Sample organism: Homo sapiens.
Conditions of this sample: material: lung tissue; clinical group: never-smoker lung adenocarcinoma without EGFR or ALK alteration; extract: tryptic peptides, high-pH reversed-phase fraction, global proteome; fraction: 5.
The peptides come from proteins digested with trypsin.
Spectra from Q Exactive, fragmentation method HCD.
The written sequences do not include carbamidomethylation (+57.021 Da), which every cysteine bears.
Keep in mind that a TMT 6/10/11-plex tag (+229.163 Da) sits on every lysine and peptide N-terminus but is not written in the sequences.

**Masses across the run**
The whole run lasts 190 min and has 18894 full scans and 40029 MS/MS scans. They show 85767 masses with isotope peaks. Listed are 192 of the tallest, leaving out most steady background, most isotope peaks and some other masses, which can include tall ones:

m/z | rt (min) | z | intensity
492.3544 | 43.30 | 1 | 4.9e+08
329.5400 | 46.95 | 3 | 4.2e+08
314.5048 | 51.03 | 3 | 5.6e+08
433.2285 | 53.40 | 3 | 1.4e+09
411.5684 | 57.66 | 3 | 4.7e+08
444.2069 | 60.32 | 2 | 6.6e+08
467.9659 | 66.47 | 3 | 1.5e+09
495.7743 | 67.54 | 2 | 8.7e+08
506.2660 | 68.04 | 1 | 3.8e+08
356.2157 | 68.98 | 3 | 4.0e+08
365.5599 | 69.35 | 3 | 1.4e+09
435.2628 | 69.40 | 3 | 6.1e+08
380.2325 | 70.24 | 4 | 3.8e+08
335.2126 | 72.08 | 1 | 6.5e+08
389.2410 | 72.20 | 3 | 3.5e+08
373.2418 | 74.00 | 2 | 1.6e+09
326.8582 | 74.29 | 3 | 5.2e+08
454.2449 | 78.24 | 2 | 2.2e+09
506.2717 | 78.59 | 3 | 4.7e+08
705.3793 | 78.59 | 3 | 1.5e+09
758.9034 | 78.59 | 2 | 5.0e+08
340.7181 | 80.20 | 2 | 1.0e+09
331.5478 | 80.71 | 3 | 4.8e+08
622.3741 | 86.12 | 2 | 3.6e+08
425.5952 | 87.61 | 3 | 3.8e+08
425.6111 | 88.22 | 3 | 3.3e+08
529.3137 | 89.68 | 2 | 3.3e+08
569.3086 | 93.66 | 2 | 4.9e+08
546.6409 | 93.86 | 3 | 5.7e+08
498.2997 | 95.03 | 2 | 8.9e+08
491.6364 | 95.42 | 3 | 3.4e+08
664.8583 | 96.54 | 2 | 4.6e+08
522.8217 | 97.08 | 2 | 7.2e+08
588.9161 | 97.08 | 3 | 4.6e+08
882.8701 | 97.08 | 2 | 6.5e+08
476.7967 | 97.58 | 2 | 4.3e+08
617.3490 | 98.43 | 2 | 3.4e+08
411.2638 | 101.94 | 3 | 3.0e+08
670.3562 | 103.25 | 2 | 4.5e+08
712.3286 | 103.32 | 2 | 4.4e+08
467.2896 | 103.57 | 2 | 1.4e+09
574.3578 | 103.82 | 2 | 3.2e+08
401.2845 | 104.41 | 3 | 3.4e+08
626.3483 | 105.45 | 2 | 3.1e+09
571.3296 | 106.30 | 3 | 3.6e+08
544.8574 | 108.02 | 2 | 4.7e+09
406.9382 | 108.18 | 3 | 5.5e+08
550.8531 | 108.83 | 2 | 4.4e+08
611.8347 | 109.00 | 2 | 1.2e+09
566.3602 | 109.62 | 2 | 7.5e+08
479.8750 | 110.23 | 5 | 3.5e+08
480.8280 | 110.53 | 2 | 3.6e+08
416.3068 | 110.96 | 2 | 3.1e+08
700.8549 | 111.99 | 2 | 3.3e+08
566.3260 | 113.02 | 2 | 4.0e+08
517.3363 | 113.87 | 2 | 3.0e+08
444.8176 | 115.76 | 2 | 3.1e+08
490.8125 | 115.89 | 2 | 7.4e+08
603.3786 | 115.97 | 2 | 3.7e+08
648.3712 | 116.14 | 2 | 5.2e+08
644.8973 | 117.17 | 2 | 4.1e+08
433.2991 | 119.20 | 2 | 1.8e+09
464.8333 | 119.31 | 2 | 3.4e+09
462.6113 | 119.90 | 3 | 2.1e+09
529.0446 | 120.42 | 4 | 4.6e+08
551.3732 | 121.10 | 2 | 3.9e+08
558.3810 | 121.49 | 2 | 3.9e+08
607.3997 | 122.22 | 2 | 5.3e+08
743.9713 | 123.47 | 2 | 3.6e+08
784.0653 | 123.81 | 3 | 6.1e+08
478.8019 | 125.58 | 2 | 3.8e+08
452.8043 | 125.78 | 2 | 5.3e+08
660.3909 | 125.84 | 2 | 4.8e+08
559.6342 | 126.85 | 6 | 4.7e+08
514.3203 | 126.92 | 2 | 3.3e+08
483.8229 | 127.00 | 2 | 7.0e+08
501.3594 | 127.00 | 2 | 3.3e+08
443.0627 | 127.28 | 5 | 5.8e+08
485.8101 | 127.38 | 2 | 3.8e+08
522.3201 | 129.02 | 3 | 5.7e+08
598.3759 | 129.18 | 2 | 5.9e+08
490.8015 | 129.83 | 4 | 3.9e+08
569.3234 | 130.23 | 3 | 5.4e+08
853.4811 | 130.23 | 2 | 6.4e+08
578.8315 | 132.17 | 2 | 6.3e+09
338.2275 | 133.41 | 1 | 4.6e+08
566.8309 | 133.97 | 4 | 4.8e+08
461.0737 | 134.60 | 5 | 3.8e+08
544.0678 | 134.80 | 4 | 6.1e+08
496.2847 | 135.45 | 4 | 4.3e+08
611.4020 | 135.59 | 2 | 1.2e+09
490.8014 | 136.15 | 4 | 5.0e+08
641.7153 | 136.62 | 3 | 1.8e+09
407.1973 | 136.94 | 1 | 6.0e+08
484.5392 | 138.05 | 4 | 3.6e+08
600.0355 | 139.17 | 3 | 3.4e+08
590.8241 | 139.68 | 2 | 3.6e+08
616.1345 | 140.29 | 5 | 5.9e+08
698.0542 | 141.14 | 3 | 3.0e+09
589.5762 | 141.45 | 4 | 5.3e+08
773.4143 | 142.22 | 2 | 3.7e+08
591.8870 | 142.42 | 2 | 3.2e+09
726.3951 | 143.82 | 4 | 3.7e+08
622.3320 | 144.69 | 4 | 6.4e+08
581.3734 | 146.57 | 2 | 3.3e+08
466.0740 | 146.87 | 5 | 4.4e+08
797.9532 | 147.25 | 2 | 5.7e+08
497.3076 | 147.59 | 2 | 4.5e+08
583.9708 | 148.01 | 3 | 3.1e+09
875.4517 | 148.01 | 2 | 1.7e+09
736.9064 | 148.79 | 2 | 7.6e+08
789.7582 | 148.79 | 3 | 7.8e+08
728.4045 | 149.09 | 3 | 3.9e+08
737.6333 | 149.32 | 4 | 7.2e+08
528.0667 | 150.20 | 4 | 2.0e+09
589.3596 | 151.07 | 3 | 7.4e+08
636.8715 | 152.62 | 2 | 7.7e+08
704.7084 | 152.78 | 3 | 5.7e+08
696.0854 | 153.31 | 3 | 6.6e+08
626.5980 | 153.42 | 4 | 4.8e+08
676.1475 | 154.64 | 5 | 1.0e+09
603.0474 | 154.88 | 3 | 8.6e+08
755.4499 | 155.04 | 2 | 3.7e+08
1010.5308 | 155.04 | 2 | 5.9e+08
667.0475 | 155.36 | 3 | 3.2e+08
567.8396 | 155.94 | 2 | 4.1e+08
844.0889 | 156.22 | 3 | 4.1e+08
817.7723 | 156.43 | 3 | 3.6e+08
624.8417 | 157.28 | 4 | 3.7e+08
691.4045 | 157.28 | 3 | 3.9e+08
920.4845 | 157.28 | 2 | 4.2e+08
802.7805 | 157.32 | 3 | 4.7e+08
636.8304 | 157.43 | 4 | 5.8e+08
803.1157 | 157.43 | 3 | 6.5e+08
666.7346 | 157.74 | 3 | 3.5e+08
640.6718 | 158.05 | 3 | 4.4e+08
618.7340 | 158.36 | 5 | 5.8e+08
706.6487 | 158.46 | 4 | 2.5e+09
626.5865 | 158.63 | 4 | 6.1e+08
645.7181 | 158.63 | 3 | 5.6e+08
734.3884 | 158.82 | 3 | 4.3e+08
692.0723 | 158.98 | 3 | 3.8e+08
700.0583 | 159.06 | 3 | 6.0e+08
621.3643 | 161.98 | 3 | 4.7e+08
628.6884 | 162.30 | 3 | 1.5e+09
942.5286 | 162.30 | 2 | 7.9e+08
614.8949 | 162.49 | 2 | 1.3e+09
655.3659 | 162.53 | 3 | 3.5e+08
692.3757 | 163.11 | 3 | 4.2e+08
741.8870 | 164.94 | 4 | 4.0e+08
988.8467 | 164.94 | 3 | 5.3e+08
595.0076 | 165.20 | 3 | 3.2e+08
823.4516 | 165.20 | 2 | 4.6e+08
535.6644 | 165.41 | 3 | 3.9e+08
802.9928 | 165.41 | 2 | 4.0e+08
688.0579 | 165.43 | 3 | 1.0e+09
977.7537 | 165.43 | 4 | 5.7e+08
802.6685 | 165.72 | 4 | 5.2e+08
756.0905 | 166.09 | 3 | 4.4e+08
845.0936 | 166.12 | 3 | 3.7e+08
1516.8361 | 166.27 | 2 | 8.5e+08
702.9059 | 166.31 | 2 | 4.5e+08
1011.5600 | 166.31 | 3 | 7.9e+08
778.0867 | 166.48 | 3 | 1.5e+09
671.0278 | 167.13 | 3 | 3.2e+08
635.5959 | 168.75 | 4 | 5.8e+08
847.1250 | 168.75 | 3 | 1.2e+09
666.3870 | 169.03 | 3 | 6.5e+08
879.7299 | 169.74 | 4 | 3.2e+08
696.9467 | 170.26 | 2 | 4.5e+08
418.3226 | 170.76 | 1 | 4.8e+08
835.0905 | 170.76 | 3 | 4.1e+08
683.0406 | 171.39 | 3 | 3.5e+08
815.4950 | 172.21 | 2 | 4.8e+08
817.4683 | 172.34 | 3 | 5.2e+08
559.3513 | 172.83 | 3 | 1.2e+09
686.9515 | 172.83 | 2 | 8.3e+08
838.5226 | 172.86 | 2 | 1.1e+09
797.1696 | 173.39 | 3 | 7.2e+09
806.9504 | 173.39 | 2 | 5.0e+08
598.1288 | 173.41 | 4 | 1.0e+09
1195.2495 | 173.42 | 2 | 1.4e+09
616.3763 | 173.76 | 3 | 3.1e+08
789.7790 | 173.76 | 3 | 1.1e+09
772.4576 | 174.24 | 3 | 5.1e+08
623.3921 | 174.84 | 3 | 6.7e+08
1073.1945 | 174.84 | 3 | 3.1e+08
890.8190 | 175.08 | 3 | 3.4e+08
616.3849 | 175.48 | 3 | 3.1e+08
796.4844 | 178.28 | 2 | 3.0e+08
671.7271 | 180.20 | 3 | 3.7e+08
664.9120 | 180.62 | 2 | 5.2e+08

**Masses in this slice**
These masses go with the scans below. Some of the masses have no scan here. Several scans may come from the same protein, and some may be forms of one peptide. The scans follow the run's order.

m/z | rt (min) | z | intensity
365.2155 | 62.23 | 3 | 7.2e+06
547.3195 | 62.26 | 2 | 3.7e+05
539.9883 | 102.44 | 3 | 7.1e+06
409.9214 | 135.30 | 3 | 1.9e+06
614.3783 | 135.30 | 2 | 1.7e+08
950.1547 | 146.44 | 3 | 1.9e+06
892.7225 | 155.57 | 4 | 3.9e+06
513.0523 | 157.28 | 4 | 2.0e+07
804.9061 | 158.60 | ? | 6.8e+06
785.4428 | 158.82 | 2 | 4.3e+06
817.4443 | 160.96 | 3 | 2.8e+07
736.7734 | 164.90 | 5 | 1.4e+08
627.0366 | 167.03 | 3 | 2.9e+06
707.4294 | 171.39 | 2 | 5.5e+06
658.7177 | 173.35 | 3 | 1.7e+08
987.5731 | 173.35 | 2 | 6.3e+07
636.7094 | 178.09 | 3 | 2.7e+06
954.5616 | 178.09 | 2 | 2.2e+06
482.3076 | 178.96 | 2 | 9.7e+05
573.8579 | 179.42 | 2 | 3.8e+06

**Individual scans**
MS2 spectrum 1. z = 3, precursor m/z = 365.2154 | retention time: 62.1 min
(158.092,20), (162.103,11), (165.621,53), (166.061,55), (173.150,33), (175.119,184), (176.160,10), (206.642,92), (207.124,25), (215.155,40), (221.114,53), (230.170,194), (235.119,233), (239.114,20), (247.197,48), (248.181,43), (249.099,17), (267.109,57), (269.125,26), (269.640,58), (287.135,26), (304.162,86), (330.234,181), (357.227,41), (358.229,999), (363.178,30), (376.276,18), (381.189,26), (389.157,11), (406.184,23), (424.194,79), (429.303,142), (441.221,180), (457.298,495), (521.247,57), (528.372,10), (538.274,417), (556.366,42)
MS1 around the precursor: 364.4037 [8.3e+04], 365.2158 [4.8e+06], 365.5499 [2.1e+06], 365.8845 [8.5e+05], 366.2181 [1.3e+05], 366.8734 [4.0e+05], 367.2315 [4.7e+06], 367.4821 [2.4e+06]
Candidate: QVVPHER
Conf.: very high, 99%
Marked peaks:
* 175.119 = y1
* 304.162 = y2
* 441.221 = y3
* 221.114 = y3²⁺
* 538.274 = y4
* 269.640 = y4²⁺
* 358.229 = b1
* 457.298 = b2
* 556.366 = b3
* 158.092 = y1-NH3
* 287.135 = y2-NH3
* 424.194 = y3-NH3
* 521.247 = y4-NH3
* 330.234 = a1
* 429.303 = a2
* 528.372 = a3
* 207.124 = int PH-CO
* 235.119 = int PH
* 239.114 = int HE-CO
* 249.099 = int HE-H2O
* 267.109 = int HE
* 230.170 = intact tag

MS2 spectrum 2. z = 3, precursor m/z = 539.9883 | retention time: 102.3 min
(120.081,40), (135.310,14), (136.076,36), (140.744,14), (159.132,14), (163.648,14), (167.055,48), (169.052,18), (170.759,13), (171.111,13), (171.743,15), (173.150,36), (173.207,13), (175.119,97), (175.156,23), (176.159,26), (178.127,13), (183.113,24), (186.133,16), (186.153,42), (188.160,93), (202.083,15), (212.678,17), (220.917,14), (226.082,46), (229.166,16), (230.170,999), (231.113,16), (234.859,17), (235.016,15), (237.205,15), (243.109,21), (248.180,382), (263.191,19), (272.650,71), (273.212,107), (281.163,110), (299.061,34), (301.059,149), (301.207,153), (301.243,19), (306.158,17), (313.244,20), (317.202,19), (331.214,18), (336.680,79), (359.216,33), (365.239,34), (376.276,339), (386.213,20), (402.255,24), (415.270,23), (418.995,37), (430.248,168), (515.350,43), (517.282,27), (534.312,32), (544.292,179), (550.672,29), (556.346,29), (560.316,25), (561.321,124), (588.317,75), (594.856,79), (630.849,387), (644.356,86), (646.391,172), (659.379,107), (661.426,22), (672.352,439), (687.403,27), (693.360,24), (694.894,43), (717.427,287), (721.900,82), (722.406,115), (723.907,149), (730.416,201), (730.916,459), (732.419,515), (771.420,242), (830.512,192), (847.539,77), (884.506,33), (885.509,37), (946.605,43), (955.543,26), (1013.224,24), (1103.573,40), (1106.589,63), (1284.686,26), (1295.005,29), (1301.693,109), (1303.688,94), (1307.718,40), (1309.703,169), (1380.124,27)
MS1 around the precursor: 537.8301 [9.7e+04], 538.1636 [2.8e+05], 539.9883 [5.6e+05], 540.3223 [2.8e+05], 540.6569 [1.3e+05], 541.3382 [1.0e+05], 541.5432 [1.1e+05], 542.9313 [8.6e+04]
Candidate: AENQVLAMRK
Conf.: very high, 99%
Marked peaks:
* 376.276 = y1
* 847.539 = y5
* 946.605 = y6
* 594.856 = y8²⁺
* 659.379 = y9²⁺
* 301.207 = b1
* 430.248 = b2
* 544.292 = b3
* 672.352 = b4
* 771.420 = b5
* 884.506 = b6
* 955.543 = b7
* 515.350 = y2-NH3
* 646.391 = y3-NH3
* 717.427 = y4-NH3
* 359.216 = y4-NH3²⁺
* 830.512 = y5-NH3
* 273.212 = a1
* 402.255 = a2
* 644.356 = a4
* 534.312 = p-NH3³⁺
* 230.170 = intact tag
* 885.509 = b6 iso1

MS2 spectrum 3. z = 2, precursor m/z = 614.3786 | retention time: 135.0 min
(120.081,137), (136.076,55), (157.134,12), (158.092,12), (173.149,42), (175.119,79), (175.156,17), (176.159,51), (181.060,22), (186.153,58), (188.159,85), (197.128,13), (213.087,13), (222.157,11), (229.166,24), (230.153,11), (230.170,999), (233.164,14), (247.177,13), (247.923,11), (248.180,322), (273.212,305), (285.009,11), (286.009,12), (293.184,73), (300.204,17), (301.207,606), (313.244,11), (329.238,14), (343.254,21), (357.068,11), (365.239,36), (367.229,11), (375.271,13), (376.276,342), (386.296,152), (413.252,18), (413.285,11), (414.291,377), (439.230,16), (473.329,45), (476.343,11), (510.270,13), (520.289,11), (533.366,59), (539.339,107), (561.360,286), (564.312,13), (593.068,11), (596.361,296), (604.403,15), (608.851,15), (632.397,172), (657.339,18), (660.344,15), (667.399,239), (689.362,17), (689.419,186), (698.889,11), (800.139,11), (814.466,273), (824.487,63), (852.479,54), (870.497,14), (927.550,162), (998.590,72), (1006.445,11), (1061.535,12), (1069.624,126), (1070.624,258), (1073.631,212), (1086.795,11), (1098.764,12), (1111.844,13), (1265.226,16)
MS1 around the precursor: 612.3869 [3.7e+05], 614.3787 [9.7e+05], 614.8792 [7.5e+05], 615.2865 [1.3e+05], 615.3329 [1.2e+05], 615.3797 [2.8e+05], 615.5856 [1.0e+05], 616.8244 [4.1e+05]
Candidate: AIFAGYK
Conf.: very high, 99%
Marked peaks:
* 376.276 = y1
* 539.339 = y2
* 596.361 = y3
* 667.399 = y4
* 814.466 = y5
* 927.550 = y6
* 301.207 = b1
* 414.291 = b2
* 561.360 = b3
* 632.397 = b4
* 689.419 = b5
* 852.479 = b6
* 273.212 = a1
* 386.296 = a2
* 533.366 = a3
* 604.403 = a4
* 824.487 = a6
* 120.081 = imm. F
* 136.076 = imm. Y
* 230.170 = intact tag

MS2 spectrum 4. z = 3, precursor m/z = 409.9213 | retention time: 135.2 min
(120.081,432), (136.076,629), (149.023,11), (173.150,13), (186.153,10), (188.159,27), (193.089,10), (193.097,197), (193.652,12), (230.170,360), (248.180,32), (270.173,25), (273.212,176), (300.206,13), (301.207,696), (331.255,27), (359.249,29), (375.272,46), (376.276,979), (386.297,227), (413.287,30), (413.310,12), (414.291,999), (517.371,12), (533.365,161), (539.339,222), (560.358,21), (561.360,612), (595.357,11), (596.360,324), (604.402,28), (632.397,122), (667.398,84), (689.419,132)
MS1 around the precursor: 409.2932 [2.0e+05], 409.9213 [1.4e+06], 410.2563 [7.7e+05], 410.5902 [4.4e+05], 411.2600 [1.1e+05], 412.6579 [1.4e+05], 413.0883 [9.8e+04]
The same neutral mass as scan 3, at another charge and at about the same time. Recurring here: that scan's b2, b3, b4, b5, y1, y2, y3 and y4.
Candidate: AIFAGYK
Conf.: very high, 99%
Marked peaks:
* 376.276 = y1
* 539.339 = y2
* 270.173 = y2²⁺
* 596.360 = y3
* 667.398 = y4
* 301.207 = b1
* 414.291 = b2
* 561.360 = b3
* 632.397 = b4
* 689.419 = b5
* 359.249 = y1-NH3
* 273.212 = a1
* 386.297 = a2
* 533.365 = a3
* 604.402 = a4
* 120.081 = imm. F
* 136.076 = imm. Y
* 230.170 = intact tag

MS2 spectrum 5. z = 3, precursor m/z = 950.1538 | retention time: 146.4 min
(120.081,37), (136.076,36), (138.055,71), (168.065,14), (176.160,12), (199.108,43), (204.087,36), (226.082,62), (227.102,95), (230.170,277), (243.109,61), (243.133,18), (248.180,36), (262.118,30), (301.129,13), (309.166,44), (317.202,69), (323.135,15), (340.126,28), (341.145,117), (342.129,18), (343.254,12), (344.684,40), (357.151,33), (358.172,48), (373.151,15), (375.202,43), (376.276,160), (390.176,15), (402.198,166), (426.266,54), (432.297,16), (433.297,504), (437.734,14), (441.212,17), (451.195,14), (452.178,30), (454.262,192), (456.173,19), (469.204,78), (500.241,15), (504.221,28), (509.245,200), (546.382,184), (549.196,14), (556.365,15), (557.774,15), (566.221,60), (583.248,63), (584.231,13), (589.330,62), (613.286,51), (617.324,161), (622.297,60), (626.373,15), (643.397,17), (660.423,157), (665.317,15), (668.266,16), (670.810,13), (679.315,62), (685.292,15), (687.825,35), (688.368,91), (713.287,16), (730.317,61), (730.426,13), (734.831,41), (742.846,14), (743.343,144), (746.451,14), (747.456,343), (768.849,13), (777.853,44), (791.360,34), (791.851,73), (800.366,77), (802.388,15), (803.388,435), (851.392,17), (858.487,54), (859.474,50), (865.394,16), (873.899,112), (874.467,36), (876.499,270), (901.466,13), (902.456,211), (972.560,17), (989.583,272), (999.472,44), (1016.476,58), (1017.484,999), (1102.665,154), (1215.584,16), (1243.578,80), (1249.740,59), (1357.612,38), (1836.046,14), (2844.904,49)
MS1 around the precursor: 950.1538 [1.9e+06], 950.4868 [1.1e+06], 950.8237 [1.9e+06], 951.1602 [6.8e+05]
Candidate: SHYADVDPENQNFLLESNLGK
Conf.: very high, 99%
Marked peaks:
* 376.276 = y1
* 433.297 = y2
* 546.382 = y3
* 660.423 = y4
* 747.456 = y5
* 876.499 = y6
* 989.583 = y7
* 1102.665 = y8
* 1249.740 = y9
* 317.202 = b1
* 454.262 = b2
* 617.324 = b3
* 309.166 = b3²⁺
* 688.368 = b4
* 344.684 = b4²⁺
* 803.388 = b5
* 402.198 = b5²⁺
* 902.456 = b6
* 1017.484 = b7
* 509.245 = b7²⁺
* 557.774 = b8²⁺
* 1243.578 = b9
* 622.297 = b9²⁺
* 1357.612 = b10
* 679.315 = b10²⁺
* 743.343 = b11²⁺
* 800.366 = b12²⁺
* 873.899 = b13²⁺
* 643.397 = y4-NH3
* 730.426 = y5-NH3
* 858.487 = y6-H2O
* 859.474 = y6-NH3
* 972.560 = y7-NH3
* 999.472 = b7-H2O
* 500.241 = b7-H2O²⁺
* 613.286 = b9-H2O²⁺
* 734.831 = b11-NH3²⁺
* 791.360 = b12-H2O²⁺
* 791.851 = b12-NH3²⁺
* 865.394 = b13-NH3²⁺
* 426.266 = a2
* 589.330 = a3
* 874.467 = a6
* 1215.584 = a9
* 199.108 = int PE-CO
* 227.102 = int PE
* 243.109 = int NQ
* 243.133 = int LE
* 262.118 = int NF
* 301.129 = int HY
* 323.135 = int PEN-H2O
* 341.145 = int PEN
* 342.129 = int DPE
* 357.151 = int NQN
* 375.202 = int NFL
* 390.176 = int QNF
* 456.173 = int DPEN
* 469.204 = int PENQ
* 504.221 = int NQNF
* 583.248 = int PENQN
* 730.317 = int PENQNF
* 120.081 = imm. F
* 136.076 = imm. Y
* 230.170 = intact tag

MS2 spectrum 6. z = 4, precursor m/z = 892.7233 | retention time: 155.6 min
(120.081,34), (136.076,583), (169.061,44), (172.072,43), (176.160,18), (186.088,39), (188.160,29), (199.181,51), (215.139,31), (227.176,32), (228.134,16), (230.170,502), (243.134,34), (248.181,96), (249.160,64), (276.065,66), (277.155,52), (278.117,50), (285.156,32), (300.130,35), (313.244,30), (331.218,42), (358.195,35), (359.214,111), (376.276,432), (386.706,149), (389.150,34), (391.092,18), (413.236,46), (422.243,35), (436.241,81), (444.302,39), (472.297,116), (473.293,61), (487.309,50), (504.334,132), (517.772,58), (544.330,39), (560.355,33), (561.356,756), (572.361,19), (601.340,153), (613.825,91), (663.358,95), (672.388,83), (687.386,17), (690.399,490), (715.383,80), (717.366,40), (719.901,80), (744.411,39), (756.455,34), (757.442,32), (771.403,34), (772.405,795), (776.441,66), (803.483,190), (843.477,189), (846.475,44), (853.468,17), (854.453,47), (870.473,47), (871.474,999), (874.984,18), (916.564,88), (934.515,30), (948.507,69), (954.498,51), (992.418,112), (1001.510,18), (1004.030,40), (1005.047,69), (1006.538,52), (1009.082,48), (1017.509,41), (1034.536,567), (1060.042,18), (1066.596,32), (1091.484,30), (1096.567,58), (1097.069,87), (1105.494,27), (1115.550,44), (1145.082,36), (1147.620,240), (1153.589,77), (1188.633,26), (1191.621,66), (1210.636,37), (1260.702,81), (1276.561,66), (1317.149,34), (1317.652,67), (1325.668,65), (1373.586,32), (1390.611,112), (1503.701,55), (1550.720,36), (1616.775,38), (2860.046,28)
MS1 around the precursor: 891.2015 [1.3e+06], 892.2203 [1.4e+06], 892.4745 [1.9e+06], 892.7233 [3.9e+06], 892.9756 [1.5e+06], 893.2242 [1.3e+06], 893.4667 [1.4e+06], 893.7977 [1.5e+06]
Candidate: EIENGVYLINGQVKDEDCDLLEGQK as its M+2 isotope
Conf.: high, 90%
Runners-up: EIENGVYLIN(+0.98)GQVKDEDCDLLEGQK as its M+1 isotope [very low, 10%]
Either deamidation, or the instrument picked a heavier isotope.
Marked peaks, taking the likeliest candidate:
* 376.276 = y1
* 504.334 = y2
* 561.356 = y3
* 690.399 = y4
* 803.483 = y5
* 916.564 = y6
* 1191.621 = y8
* 1550.720 = y11
* 954.498 = y12²⁺
* 1004.030 = y13²⁺
* 1096.567 = y15²⁺
* 1153.589 = y16²⁺
* 359.214 = b1
* 472.297 = b2
* 601.340 = b3
* 715.383 = b4
* 772.405 = b5
* 871.474 = b6
* 1034.536 = b7
* 1147.620 = b8
* 1260.702 = b9
* 1325.668 = b19²⁺
* 487.309 = y2-NH3
* 544.330 = y3-NH3
* 672.388 = y4-H2O
* 1145.082 = y16-NH3²⁺
* 853.468 = b6-H2O
* 854.453 = b6-NH3
* 1017.509 = b7-NH3
* 1317.149 = b19-NH3²⁺
* 331.218 = a1
* 444.302 = a2
* 687.386 = a4
* 744.411 = a5
* 843.477 = a6
* 1006.538 = a7
* 172.072 = int NG
* 186.088 = int GQ
* 199.181 = int LI-CO
* 215.139 = int IE-CO
* 227.176 = int LI
* 228.134 = int IN
* 243.134 = int IE
* 249.160 = int YL-CO
* 276.065 = int DC
* 277.155 = int YL
* 285.156 = int ING
* 300.130 = int NGQ
* 389.150 = int CDL
* 391.092 = int DCD
* 473.293 = int KD
* 572.361 = int VKD
* 717.366 = int KDED
* 136.076 = imm. Y
* 230.170 = intact tag
* 1097.069 = y15²⁺ iso1
* 1317.652 = b19-NH3²⁺ iso1

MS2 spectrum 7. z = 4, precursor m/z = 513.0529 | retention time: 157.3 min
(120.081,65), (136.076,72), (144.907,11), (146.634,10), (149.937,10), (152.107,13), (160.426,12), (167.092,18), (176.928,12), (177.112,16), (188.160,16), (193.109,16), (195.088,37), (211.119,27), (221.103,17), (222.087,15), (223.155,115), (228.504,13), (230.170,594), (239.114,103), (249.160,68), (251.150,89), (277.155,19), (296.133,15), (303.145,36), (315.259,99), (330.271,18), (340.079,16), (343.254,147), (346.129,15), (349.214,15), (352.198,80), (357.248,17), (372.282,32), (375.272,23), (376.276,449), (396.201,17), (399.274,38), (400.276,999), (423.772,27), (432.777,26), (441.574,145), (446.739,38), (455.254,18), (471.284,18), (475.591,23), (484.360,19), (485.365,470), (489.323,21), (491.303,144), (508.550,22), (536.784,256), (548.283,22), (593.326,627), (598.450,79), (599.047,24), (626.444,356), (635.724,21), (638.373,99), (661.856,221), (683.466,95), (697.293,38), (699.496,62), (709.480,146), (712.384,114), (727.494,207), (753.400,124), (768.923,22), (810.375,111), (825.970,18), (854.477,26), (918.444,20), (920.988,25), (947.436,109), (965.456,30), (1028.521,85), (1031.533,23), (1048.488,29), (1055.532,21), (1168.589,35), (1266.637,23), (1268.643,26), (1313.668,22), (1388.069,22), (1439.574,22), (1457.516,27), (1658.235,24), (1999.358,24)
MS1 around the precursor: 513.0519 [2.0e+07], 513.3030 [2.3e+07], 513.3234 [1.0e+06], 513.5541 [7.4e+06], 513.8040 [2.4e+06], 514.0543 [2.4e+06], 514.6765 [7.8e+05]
Candidate: LGILTHLYRDFDK
Conf.: very high, 99%
Marked peaks:
* 376.276 = y1
* 491.303 = y2
* 638.373 = y3
* 753.400 = y4
* 455.254 = y5²⁺
* 536.784 = y6²⁺
* 593.326 = y7²⁺
* 661.856 = y8²⁺
* 441.574 = y8³⁺
* 712.384 = y9²⁺
* 768.923 = y10²⁺
* 343.254 = b1
* 400.276 = b2
* 626.444 = b4
* 727.494 = b5
* 432.777 = b6²⁺
* 489.323 = b7²⁺
* 471.284 = b10³⁺
* 446.739 = y5-NH3²⁺
* 1055.532 = y6-NH3
* 709.480 = b5-H2O
* 423.772 = b6-H2O²⁺
* 315.259 = a1
* 372.282 = a2
* 485.365 = a3
* 598.450 = a4
* 699.496 = a5
* 508.550 = p-H2O⁴⁺
* 211.119 = int TH-CO
* 221.103 = int TH-H2O
* 223.155 = int HL-CO
* 239.114 = int TH
* 249.160 = int LY-CO
* 251.150 = int HL
* 277.155 = int LY
* 352.198 = int LTH
* 548.283 = int LYRD
* 120.081 = imm. F
* 136.076 = imm. Y
* 230.170 = intact tag

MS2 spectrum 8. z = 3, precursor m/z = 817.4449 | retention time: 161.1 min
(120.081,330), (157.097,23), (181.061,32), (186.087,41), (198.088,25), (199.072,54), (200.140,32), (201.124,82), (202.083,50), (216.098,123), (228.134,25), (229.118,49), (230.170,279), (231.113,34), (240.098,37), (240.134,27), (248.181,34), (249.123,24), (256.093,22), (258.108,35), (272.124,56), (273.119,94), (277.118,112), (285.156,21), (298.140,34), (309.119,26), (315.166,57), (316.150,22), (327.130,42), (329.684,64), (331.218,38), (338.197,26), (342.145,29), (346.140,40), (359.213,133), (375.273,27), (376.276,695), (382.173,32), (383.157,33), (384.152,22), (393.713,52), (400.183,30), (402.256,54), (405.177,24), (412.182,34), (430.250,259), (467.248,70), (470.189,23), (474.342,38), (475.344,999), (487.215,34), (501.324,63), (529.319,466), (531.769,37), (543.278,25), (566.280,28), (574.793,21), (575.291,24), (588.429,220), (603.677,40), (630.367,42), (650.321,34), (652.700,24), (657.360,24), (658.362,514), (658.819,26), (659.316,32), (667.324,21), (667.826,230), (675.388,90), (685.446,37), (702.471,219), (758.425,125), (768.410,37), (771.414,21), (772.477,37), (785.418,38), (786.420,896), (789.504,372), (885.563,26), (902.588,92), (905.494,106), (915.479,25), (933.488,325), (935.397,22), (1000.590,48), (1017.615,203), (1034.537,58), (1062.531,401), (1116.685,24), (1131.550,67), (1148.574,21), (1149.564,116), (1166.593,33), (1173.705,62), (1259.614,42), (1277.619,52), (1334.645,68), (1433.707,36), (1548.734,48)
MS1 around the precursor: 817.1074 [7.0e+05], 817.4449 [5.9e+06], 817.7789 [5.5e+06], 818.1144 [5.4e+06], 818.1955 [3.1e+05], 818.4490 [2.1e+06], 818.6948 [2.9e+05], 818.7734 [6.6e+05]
Candidate: EAVEQFESQGVDLSNIVK
Conf.: very high, 99%
Marked peaks:
* 376.276 = y1
* 475.344 = y2
* 588.429 = y3
* 702.471 = y4
* 789.504 = y5
* 902.588 = y6
* 1017.615 = y7
* 1116.685 = y8
* 1173.705 = y9
* 359.213 = b1
* 430.250 = b2
* 529.319 = b3
* 658.362 = b4
* 786.420 = b5
* 933.488 = b6
* 1062.531 = b7
* 1149.564 = b8
* 1277.619 = b9
* 1334.645 = b10
* 1433.707 = b11
* 1548.734 = b12
* 685.446 = y4-NH3
* 772.477 = y5-NH3
* 885.563 = y6-NH3
* 1000.590 = y7-NH3
* 768.410 = b5-H2O
* 915.479 = b6-H2O
* 1131.550 = b8-H2O
* 1259.614 = b9-H2O
* 331.218 = a1
* 402.256 = a2
* 501.324 = a3
* 630.367 = a4
* 758.425 = a5
* 905.494 = a6
* 1034.537 = a7
* 157.097 = int GV
* 186.087 = int QG
* 198.088 = int SQ-H2O
* 200.140 = int NI-CO
* 201.124 = int LS
* 202.083 = int SN
* 216.098 = int SQ
* 228.134 = int NI
* 229.118 = int VE
* 240.098 = int EQ-H2O
* 249.123 = int FE-CO
* 258.108 = int EQ
* 272.124 = int GVD
* 273.119 = int SQG
* 277.118 = int FE
* 285.156 = int QGV
* 298.140 = int DLS-H2O
* 315.166 = int LSN
* 316.150 = int DLS
* 400.183 = int QGVD
* 405.177 = int EQF
* 120.081 = imm. F
* 230.170 = intact tag

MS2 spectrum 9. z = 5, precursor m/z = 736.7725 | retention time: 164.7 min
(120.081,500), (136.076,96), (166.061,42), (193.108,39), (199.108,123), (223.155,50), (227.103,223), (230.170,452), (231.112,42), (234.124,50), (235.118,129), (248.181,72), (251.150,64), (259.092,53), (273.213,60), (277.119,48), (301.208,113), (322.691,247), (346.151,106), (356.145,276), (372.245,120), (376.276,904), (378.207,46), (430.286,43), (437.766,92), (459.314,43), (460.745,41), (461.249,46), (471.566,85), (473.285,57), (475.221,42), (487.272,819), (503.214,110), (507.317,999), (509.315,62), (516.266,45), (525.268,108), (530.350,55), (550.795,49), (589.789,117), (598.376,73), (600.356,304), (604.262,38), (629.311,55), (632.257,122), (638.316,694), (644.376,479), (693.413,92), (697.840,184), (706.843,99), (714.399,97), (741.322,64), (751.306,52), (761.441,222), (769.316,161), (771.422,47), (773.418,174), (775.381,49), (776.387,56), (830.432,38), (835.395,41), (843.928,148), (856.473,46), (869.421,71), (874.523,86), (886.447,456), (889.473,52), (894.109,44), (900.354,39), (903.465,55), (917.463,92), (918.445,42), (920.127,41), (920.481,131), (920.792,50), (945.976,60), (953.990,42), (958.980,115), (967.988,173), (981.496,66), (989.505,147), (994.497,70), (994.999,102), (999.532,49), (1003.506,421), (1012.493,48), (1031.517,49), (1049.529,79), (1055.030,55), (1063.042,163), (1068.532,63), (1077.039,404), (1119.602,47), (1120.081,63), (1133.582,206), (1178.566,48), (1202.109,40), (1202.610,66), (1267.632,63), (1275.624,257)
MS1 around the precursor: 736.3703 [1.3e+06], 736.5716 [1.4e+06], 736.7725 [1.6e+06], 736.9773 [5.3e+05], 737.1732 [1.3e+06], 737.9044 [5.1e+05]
Candidate: AADLNGDLTATREEFTAFLHPEEFEHMK as its M+2 isotope
Conf.: very high, 99%
Marked peaks:
* 376.276 = y1
* 507.317 = y2
* 644.376 = y3
* 322.691 = y3²⁺
* 773.418 = y4
* 920.481 = y5
* 460.745 = y5²⁺
* 1049.529 = y6
* 525.268 = y6²⁺
* 1178.566 = y7
* 589.789 = y7²⁺
* 1275.624 = y8
* 638.316 = y8²⁺
* 706.843 = y9²⁺
* 471.566 = y9³⁺
* 301.208 = b1
* 372.245 = b2
* 487.272 = b3
* 600.356 = b4
* 714.399 = b5
* 771.422 = b6
* 886.447 = b7
* 999.532 = b8
* 843.928 = b14²⁺
* 917.463 = b15²⁺
* 967.988 = b16²⁺
* 1003.506 = b17²⁺
* 1077.039 = b18²⁺
* 1133.582 = b19²⁺
* 1202.109 = b20²⁺
* 920.127 = b23³⁺
* 378.207 = y4-H2O²⁺
* 903.465 = y5-NH3
* 1031.517 = y6-H2O
* 516.266 = y6-H2O²⁺
* 629.311 = y8-H2O²⁺
* 697.840 = y9-H2O²⁺
* 869.421 = b7-NH3
* 958.980 = b16-H2O²⁺
* 994.497 = b17-H2O²⁺
* 994.999 = b17-NH3²⁺
* 1068.532 = b18-NH3²⁺
* 273.213 = a1
* 199.108 = int PE-CO
* 223.155 = int LH-CO
* 227.103 = int PE
* 235.118 = int HP
* 251.150 = int LH
* 259.092 = int EE
* 277.119 = int EF
* 356.145 = int PEE
* 503.214 = int PEEF
* 632.257 = int PEEFE
* 769.316 = int PEEFEH
* 120.081 = imm. F
* 230.170 = intact tag
* 461.249 = y5²⁺ iso1
* 1202.610 = b20²⁺ iso1

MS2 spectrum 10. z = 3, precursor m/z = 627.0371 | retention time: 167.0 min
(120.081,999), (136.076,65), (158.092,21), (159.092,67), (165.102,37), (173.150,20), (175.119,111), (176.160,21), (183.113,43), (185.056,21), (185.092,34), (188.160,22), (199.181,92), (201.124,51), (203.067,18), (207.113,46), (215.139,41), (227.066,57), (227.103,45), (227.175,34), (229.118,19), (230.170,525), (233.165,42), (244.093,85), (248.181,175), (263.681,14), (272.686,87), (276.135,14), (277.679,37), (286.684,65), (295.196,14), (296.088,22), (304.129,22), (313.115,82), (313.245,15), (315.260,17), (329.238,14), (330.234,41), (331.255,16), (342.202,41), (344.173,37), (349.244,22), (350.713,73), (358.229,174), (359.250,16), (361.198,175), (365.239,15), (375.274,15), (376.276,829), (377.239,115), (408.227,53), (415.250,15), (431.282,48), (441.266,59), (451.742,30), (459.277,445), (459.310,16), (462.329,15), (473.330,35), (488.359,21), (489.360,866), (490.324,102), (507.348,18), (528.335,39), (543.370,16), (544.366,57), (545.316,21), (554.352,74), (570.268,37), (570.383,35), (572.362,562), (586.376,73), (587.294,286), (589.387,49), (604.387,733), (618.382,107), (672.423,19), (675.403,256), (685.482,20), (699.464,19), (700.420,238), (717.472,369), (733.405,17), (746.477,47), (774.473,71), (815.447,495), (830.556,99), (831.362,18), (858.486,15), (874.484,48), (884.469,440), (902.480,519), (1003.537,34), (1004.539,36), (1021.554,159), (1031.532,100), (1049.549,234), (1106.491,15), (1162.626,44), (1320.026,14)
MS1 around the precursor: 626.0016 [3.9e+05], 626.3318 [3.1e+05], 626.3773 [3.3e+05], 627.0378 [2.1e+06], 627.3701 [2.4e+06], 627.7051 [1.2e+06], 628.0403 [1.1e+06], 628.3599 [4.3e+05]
Candidate: QTLQDSFLLDLK
Conf.: very high, 99%
Marked peaks:
* 376.276 = y1
* 489.360 = y2
* 604.387 = y3
* 717.472 = y4
* 830.556 = y5
* 358.229 = b1
* 459.277 = b2
* 572.362 = b3
* 700.420 = b4
* 815.447 = b5
* 902.480 = b6
* 1049.549 = b7
* 1162.626 = b8
* 359.250 = y1-NH3
* 586.376 = y3-H2O
* 699.464 = y4-H2O
* 441.266 = b2-H2O
* 554.352 = b3-H2O
* 884.469 = b6-H2O
* 1031.532 = b7-H2O
* 330.234 = a1
* 431.282 = a2
* 544.366 = a3
* 672.423 = a4
* 874.484 = a6
* 1021.554 = a7
* 185.056 = int DS-H2O
* 199.181 = int LL-CO
* 201.124 = int LD-CO
* 203.067 = int DS
* 215.139 = int TL
* 227.175 = int LL
* 229.118 = int LD
* 244.093 = int QD
* 342.202 = int LLD
* 120.081 = imm. F
* 230.170 = intact tag
Apparently also in the isolation window: FLQGVFQEDPEWR, charge 3, m/z 627.32; its peaks: y1 175.119, y2 361.198, b2 490.324, y4 587.294, b3 618.382, b4 675.403, b5 774.473, y6 831.362, y8 1106.491

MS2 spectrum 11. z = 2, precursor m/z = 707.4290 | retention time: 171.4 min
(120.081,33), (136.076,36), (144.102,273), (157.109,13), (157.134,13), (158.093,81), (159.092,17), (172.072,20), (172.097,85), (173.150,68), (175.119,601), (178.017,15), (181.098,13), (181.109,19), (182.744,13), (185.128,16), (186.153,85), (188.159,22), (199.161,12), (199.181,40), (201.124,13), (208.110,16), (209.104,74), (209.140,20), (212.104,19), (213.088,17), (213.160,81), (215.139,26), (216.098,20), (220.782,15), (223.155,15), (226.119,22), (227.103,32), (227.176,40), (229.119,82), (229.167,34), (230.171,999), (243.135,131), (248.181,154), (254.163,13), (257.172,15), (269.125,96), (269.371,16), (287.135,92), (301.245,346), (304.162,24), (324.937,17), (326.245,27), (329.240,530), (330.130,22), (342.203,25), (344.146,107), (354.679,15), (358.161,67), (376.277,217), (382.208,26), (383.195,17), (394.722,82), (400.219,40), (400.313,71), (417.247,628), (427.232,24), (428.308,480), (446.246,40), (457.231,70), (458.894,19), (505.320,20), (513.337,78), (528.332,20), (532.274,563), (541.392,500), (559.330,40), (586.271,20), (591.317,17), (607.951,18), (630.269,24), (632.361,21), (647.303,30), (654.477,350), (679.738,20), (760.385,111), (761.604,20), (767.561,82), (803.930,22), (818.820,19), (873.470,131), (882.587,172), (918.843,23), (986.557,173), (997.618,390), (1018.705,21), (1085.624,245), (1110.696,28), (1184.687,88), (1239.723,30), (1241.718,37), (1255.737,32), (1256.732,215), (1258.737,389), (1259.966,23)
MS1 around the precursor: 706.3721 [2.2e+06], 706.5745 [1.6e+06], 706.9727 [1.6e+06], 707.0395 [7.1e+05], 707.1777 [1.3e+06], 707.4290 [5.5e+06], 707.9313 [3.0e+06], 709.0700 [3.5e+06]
Candidate: VVLLLDDLER
Conf.: very high, 99%
Marked peaks:
* 175.119 = y1
* 304.162 = y2
* 417.247 = y3
* 532.274 = y4
* 647.303 = y5
* 760.385 = y6
* 873.470 = y7
* 986.557 = y8
* 1085.624 = y9
* 329.240 = b1
* 428.308 = b2
* 541.392 = b3
* 654.477 = b4
* 767.561 = b5
* 882.587 = b6
* 997.618 = b7
* 1110.696 = b8
* 157.109 = y1-H2O
* 158.093 = y1-NH3
* 287.135 = y2-NH3
* 400.219 = y3-NH3
* 630.269 = y5-NH3
* 301.245 = a1
* 400.313 = a2
* 199.181 = int LL-CO
* 201.124 = int LD-CO
* 213.160 = int VL
* 215.139 = int LE-CO
* 227.176 = int LL
* 229.119 = int LD
* 243.135 = int LE
* 326.245 = int VLL
* 342.203 = int LLD
* 344.146 = int LDD
* 358.161 = int DLE
* 457.231 = int LLDD
* 230.171 = intact tag

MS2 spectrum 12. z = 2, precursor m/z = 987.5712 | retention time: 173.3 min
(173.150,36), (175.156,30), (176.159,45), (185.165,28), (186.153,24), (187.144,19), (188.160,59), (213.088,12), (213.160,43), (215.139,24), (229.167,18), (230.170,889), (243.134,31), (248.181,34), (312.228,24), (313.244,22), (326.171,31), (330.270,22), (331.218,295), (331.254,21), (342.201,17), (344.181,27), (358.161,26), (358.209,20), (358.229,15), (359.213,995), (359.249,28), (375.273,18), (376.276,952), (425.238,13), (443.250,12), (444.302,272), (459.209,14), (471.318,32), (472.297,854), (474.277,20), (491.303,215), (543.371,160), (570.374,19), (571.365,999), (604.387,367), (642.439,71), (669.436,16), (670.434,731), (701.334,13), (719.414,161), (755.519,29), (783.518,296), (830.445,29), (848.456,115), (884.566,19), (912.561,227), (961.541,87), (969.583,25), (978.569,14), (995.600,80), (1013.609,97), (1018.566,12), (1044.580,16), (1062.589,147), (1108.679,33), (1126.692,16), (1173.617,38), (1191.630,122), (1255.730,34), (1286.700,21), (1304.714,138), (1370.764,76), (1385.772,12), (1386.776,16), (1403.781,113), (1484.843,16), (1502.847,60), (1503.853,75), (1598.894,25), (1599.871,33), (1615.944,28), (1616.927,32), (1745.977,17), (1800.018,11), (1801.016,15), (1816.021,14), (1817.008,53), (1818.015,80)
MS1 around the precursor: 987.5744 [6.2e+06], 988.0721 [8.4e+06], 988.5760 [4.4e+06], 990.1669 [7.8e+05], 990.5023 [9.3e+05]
Candidate: EIVVLETLEDIDK
Conf.: very high, 99%
Marked peaks:
* 376.276 = y1
* 491.303 = y2
* 604.387 = y3
* 719.414 = y4
* 848.456 = y5
* 961.541 = y6
* 1062.589 = y7
* 1191.630 = y8
* 1304.714 = y9
* 1403.781 = y10
* 1502.847 = y11
* 1615.944 = y12
* 359.213 = b1
* 472.297 = b2
* 571.365 = b3
* 670.434 = b4
* 783.518 = b5
* 912.561 = b6
* 1013.609 = b7
* 1126.692 = b8
* 1255.730 = b9
* 1370.764 = b10
* 359.249 = y1-NH3
* 474.277 = y2-NH3
* 830.445 = y5-H2O
* 1044.580 = y7-H2O
* 1173.617 = y8-H2O
* 1286.700 = y9-H2O
* 1385.772 = y10-H2O
* 1484.843 = y11-H2O
* 995.600 = b7-H2O
* 1108.679 = b8-H2O
* 331.218 = a1
* 444.302 = a2
* 543.371 = a3
* 642.439 = a4
* 755.519 = a5
* 884.566 = a6
* 978.569 = p-H2O²⁺
* 185.165 = int IV-CO
* 187.144 = int TL-CO
* 213.160 = int IV
* 215.139 = int TL
* 243.134 = int LE
* 312.228 = int IVV
* 326.171 = int LET-H2O
* 342.201 = int VLE
* 344.181 = int LET
* 358.161 = int LED
* 443.250 = int VLET
* 459.209 = int TLED
* 230.170 = intact tag
* 1386.776 = y10-H2O iso1
* 1503.853 = y11 iso1

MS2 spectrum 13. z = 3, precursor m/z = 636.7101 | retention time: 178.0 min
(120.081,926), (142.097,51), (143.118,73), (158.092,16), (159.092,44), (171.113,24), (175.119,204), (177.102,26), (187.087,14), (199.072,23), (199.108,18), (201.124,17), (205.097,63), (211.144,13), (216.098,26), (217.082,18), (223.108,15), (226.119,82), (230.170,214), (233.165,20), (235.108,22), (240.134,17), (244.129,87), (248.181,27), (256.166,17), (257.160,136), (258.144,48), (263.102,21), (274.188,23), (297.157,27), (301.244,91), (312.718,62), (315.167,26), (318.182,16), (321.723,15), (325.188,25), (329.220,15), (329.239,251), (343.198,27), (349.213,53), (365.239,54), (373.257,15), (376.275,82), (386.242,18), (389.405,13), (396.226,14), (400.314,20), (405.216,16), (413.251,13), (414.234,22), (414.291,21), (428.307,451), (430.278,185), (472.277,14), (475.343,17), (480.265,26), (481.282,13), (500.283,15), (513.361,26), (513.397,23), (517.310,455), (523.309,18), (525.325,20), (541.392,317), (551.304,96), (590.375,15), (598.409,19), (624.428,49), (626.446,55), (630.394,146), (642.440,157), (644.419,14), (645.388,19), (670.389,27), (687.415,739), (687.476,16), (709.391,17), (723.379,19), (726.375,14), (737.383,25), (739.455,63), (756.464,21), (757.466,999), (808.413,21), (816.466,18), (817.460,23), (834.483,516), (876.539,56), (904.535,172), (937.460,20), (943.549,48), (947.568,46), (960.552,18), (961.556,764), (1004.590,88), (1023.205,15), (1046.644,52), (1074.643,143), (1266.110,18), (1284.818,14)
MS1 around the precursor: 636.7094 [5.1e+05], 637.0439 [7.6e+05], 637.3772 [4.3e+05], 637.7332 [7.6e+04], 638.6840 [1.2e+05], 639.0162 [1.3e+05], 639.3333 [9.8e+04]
Candidate: VVITDFGLFGISGVVR
Conf.: very high, 99%
Marked peaks:
* 175.119 = y1
* 274.188 = y2
* 373.257 = y3
* 430.278 = y4
* 517.310 = y5
* 630.394 = y6
* 687.415 = y7
* 834.483 = y8
* 947.568 = y9
* 1004.590 = y10
* 329.239 = b1
* 428.307 = b2
* 541.392 = b3
* 642.440 = b4
* 757.466 = b5
* 904.535 = b6
* 961.556 = b7
* 1074.643 = b8
* 158.092 = y1-NH3
* 257.160 = y2-NH3
* 413.251 = y4-NH3
* 500.283 = y5-NH3
* 670.389 = y7-NH3
* 816.466 = y8-H2O
* 817.460 = y8-NH3
* 624.428 = b4-H2O
* 739.455 = b5-H2O
* 943.549 = b7-H2O
* 301.244 = a1
* 400.314 = a2
* 513.397 = a3
* 876.539 = a6
* 1046.644 = a8
* 143.118 = int GL-CO
* 171.113 = int GL
* 177.102 = int FG-CO
* 199.072 = int TD-H2O
* 201.124 = int IS
* 205.097 = int FG
* 217.082 = int TD
* 226.119 = int SGV-H2O
* 235.108 = int DF-CO
* 240.134 = int GIS-H2O
* 244.129 = int SGV
* 256.166 = int GVV
* 258.144 = int GIS
* 263.102 = int DF
* 315.167 = int GISG
* 318.182 = int FGL
* 343.198 = int SGVV
* 405.216 = int FGIS
* 120.081 = imm. F
* 230.170 = intact tag

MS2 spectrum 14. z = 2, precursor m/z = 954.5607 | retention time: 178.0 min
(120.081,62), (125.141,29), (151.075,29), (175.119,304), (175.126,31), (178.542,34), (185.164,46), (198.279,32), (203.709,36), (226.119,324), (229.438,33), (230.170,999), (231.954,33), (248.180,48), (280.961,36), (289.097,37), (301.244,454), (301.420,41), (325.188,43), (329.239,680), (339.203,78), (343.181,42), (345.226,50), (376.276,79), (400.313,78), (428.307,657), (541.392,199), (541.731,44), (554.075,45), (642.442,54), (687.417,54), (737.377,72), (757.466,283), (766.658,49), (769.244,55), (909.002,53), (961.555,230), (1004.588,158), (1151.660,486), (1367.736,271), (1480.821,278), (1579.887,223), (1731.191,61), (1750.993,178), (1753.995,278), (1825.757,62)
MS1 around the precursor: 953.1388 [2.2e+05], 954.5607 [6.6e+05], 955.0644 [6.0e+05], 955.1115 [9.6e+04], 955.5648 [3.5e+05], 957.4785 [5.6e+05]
The same neutral mass as scan 13, at another charge and at about the same time. Recurring here: that scan's b2, b3, b4, b5, b7, y1, y7 and y10.
Candidate: VVITDFGLFGISGVVR
Conf.: very high, 99%
Marked peaks:
* 175.119 = y1
* 687.417 = y7
* 1004.588 = y10
* 1151.660 = y11
* 1367.736 = y13
* 1480.821 = y14
* 1579.887 = y15
* 329.239 = b1
* 428.307 = b2
* 541.392 = b3
* 642.442 = b4
* 757.466 = b5
* 961.555 = b7
* 301.244 = a1
* 400.313 = a2
* 120.081 = imm. F
* 230.170 = intact tag

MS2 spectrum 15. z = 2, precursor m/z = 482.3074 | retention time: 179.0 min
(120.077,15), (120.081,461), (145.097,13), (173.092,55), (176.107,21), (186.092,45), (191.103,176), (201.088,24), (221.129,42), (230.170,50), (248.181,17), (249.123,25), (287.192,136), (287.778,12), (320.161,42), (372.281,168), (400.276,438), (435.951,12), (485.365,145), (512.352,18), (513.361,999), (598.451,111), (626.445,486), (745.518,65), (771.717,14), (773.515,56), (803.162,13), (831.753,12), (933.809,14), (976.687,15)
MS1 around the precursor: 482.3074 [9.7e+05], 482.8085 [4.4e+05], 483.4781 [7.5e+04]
Candidate: GLLLFTA
Conf.: high, 95%
Marked peaks:
* 191.103 = y2
* 287.192 = b1
* 400.276 = b2
* 513.361 = b3
* 626.445 = b4
* 773.515 = b5
* 173.092 = y2-H2O
* 320.161 = y3-H2O
* 372.281 = a2
* 485.365 = a3
* 598.451 = a4
* 745.518 = a5
* 221.129 = int FT-CO
* 249.123 = int FT
* 120.081 = imm. F
* 230.170 = intact tag

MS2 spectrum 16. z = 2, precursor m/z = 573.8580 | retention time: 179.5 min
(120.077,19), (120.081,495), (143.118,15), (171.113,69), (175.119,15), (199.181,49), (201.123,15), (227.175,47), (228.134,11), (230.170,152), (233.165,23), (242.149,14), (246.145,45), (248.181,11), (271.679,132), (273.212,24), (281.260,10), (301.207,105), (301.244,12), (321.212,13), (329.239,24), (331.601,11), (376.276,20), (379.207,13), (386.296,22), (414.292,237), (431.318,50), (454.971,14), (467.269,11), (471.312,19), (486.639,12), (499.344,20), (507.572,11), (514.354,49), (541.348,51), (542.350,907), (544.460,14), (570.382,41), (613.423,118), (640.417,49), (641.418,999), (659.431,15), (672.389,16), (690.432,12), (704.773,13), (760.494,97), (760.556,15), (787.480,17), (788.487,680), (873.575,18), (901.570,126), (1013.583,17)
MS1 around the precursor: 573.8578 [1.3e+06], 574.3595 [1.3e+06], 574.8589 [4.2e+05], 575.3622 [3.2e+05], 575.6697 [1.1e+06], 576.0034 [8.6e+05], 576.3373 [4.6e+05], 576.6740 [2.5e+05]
Candidate: AIQVFLLGG
Conf.: very high, 99%
Marked peaks:
* 246.145 = y3
* 301.207 = b1
* 414.292 = b2
* 542.350 = b3
* 641.418 = b4
* 788.487 = b5
* 901.570 = b6
* 228.134 = y3-H2O
* 273.212 = a1
* 386.296 = a2
* 514.354 = a3
* 613.423 = a4
* 760.494 = a5
* 873.575 = a6
* 143.118 = int LG-CO
* 171.113 = int LG
* 199.181 = int LL-CO
* 227.175 = int LL
* 242.149 = int IQ
* 120.081 = imm. F
* 230.170 = intact tag

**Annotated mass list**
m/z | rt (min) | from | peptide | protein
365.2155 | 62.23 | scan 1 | QVVPHER | LAMA5
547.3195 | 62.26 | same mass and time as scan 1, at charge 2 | QVVPHER | LAMA5
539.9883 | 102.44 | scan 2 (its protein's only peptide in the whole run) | AENQVLAMRK | BCAP31 (rests on one peptide)
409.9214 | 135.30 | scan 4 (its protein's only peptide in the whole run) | AIFAGYK | RPL35A (rests on one peptide)
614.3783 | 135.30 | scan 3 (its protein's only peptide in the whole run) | AIFAGYK | RPL35A (rests on one peptide)
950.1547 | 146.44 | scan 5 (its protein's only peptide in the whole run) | SHYADVDPENQNFLLESNLGK | SLC38A2 (rests on one peptide)
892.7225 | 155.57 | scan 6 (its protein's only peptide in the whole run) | EIENGVYLINGQVKDEDCDLLEGQK as its M+2 isotope | ODR4 (rests on one peptide)
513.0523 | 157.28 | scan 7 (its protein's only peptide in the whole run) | LGILTHLYRDFDK | NAGK (rests on one peptide)
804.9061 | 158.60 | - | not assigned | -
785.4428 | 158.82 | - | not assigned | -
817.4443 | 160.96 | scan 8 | EAVEQFESQGVDLSNIVK | ARMC6
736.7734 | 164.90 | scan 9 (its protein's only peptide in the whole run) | AADLNGDLTATREEFTAFLHPEEFEHMK as its M+2 isotope | RCN1 (rests on one peptide)
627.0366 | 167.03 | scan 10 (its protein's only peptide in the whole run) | QTLQDSFLLDLK | SLC12A8 (rests on one peptide)
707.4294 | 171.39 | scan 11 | VVLLLDDLER | LAMA5
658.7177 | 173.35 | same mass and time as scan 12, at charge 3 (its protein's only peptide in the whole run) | EIVVLETLEDIDK | RCN1 (rests on one peptide)
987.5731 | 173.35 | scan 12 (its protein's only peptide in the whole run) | EIVVLETLEDIDK | RCN1 (rests on one peptide)
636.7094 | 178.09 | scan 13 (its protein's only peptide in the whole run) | VVITDFGLFGISGVVR | KSR1 (rests on one peptide)
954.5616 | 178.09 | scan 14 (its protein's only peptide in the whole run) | VVITDFGLFGISGVVR | KSR1 (rests on one peptide)
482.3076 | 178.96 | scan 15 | GLLLFTA | LAMA5
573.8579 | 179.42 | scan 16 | AIQVFLLGG | LAMA5

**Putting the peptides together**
- Scans 1, 11, 15 and 16: 4 peptides of Laminin subunit alpha-5 (LAMA5, O15230). These scans cover residues 1661-1667, 2171-2180, 3026-3034 and 3377-3383 of its 3695 residues.
- Scans 9 and 12: 2 peptides of Reticulocalbin-1 (RCN1, Q15293). These scans cover residues 177-217 of its 331 residues.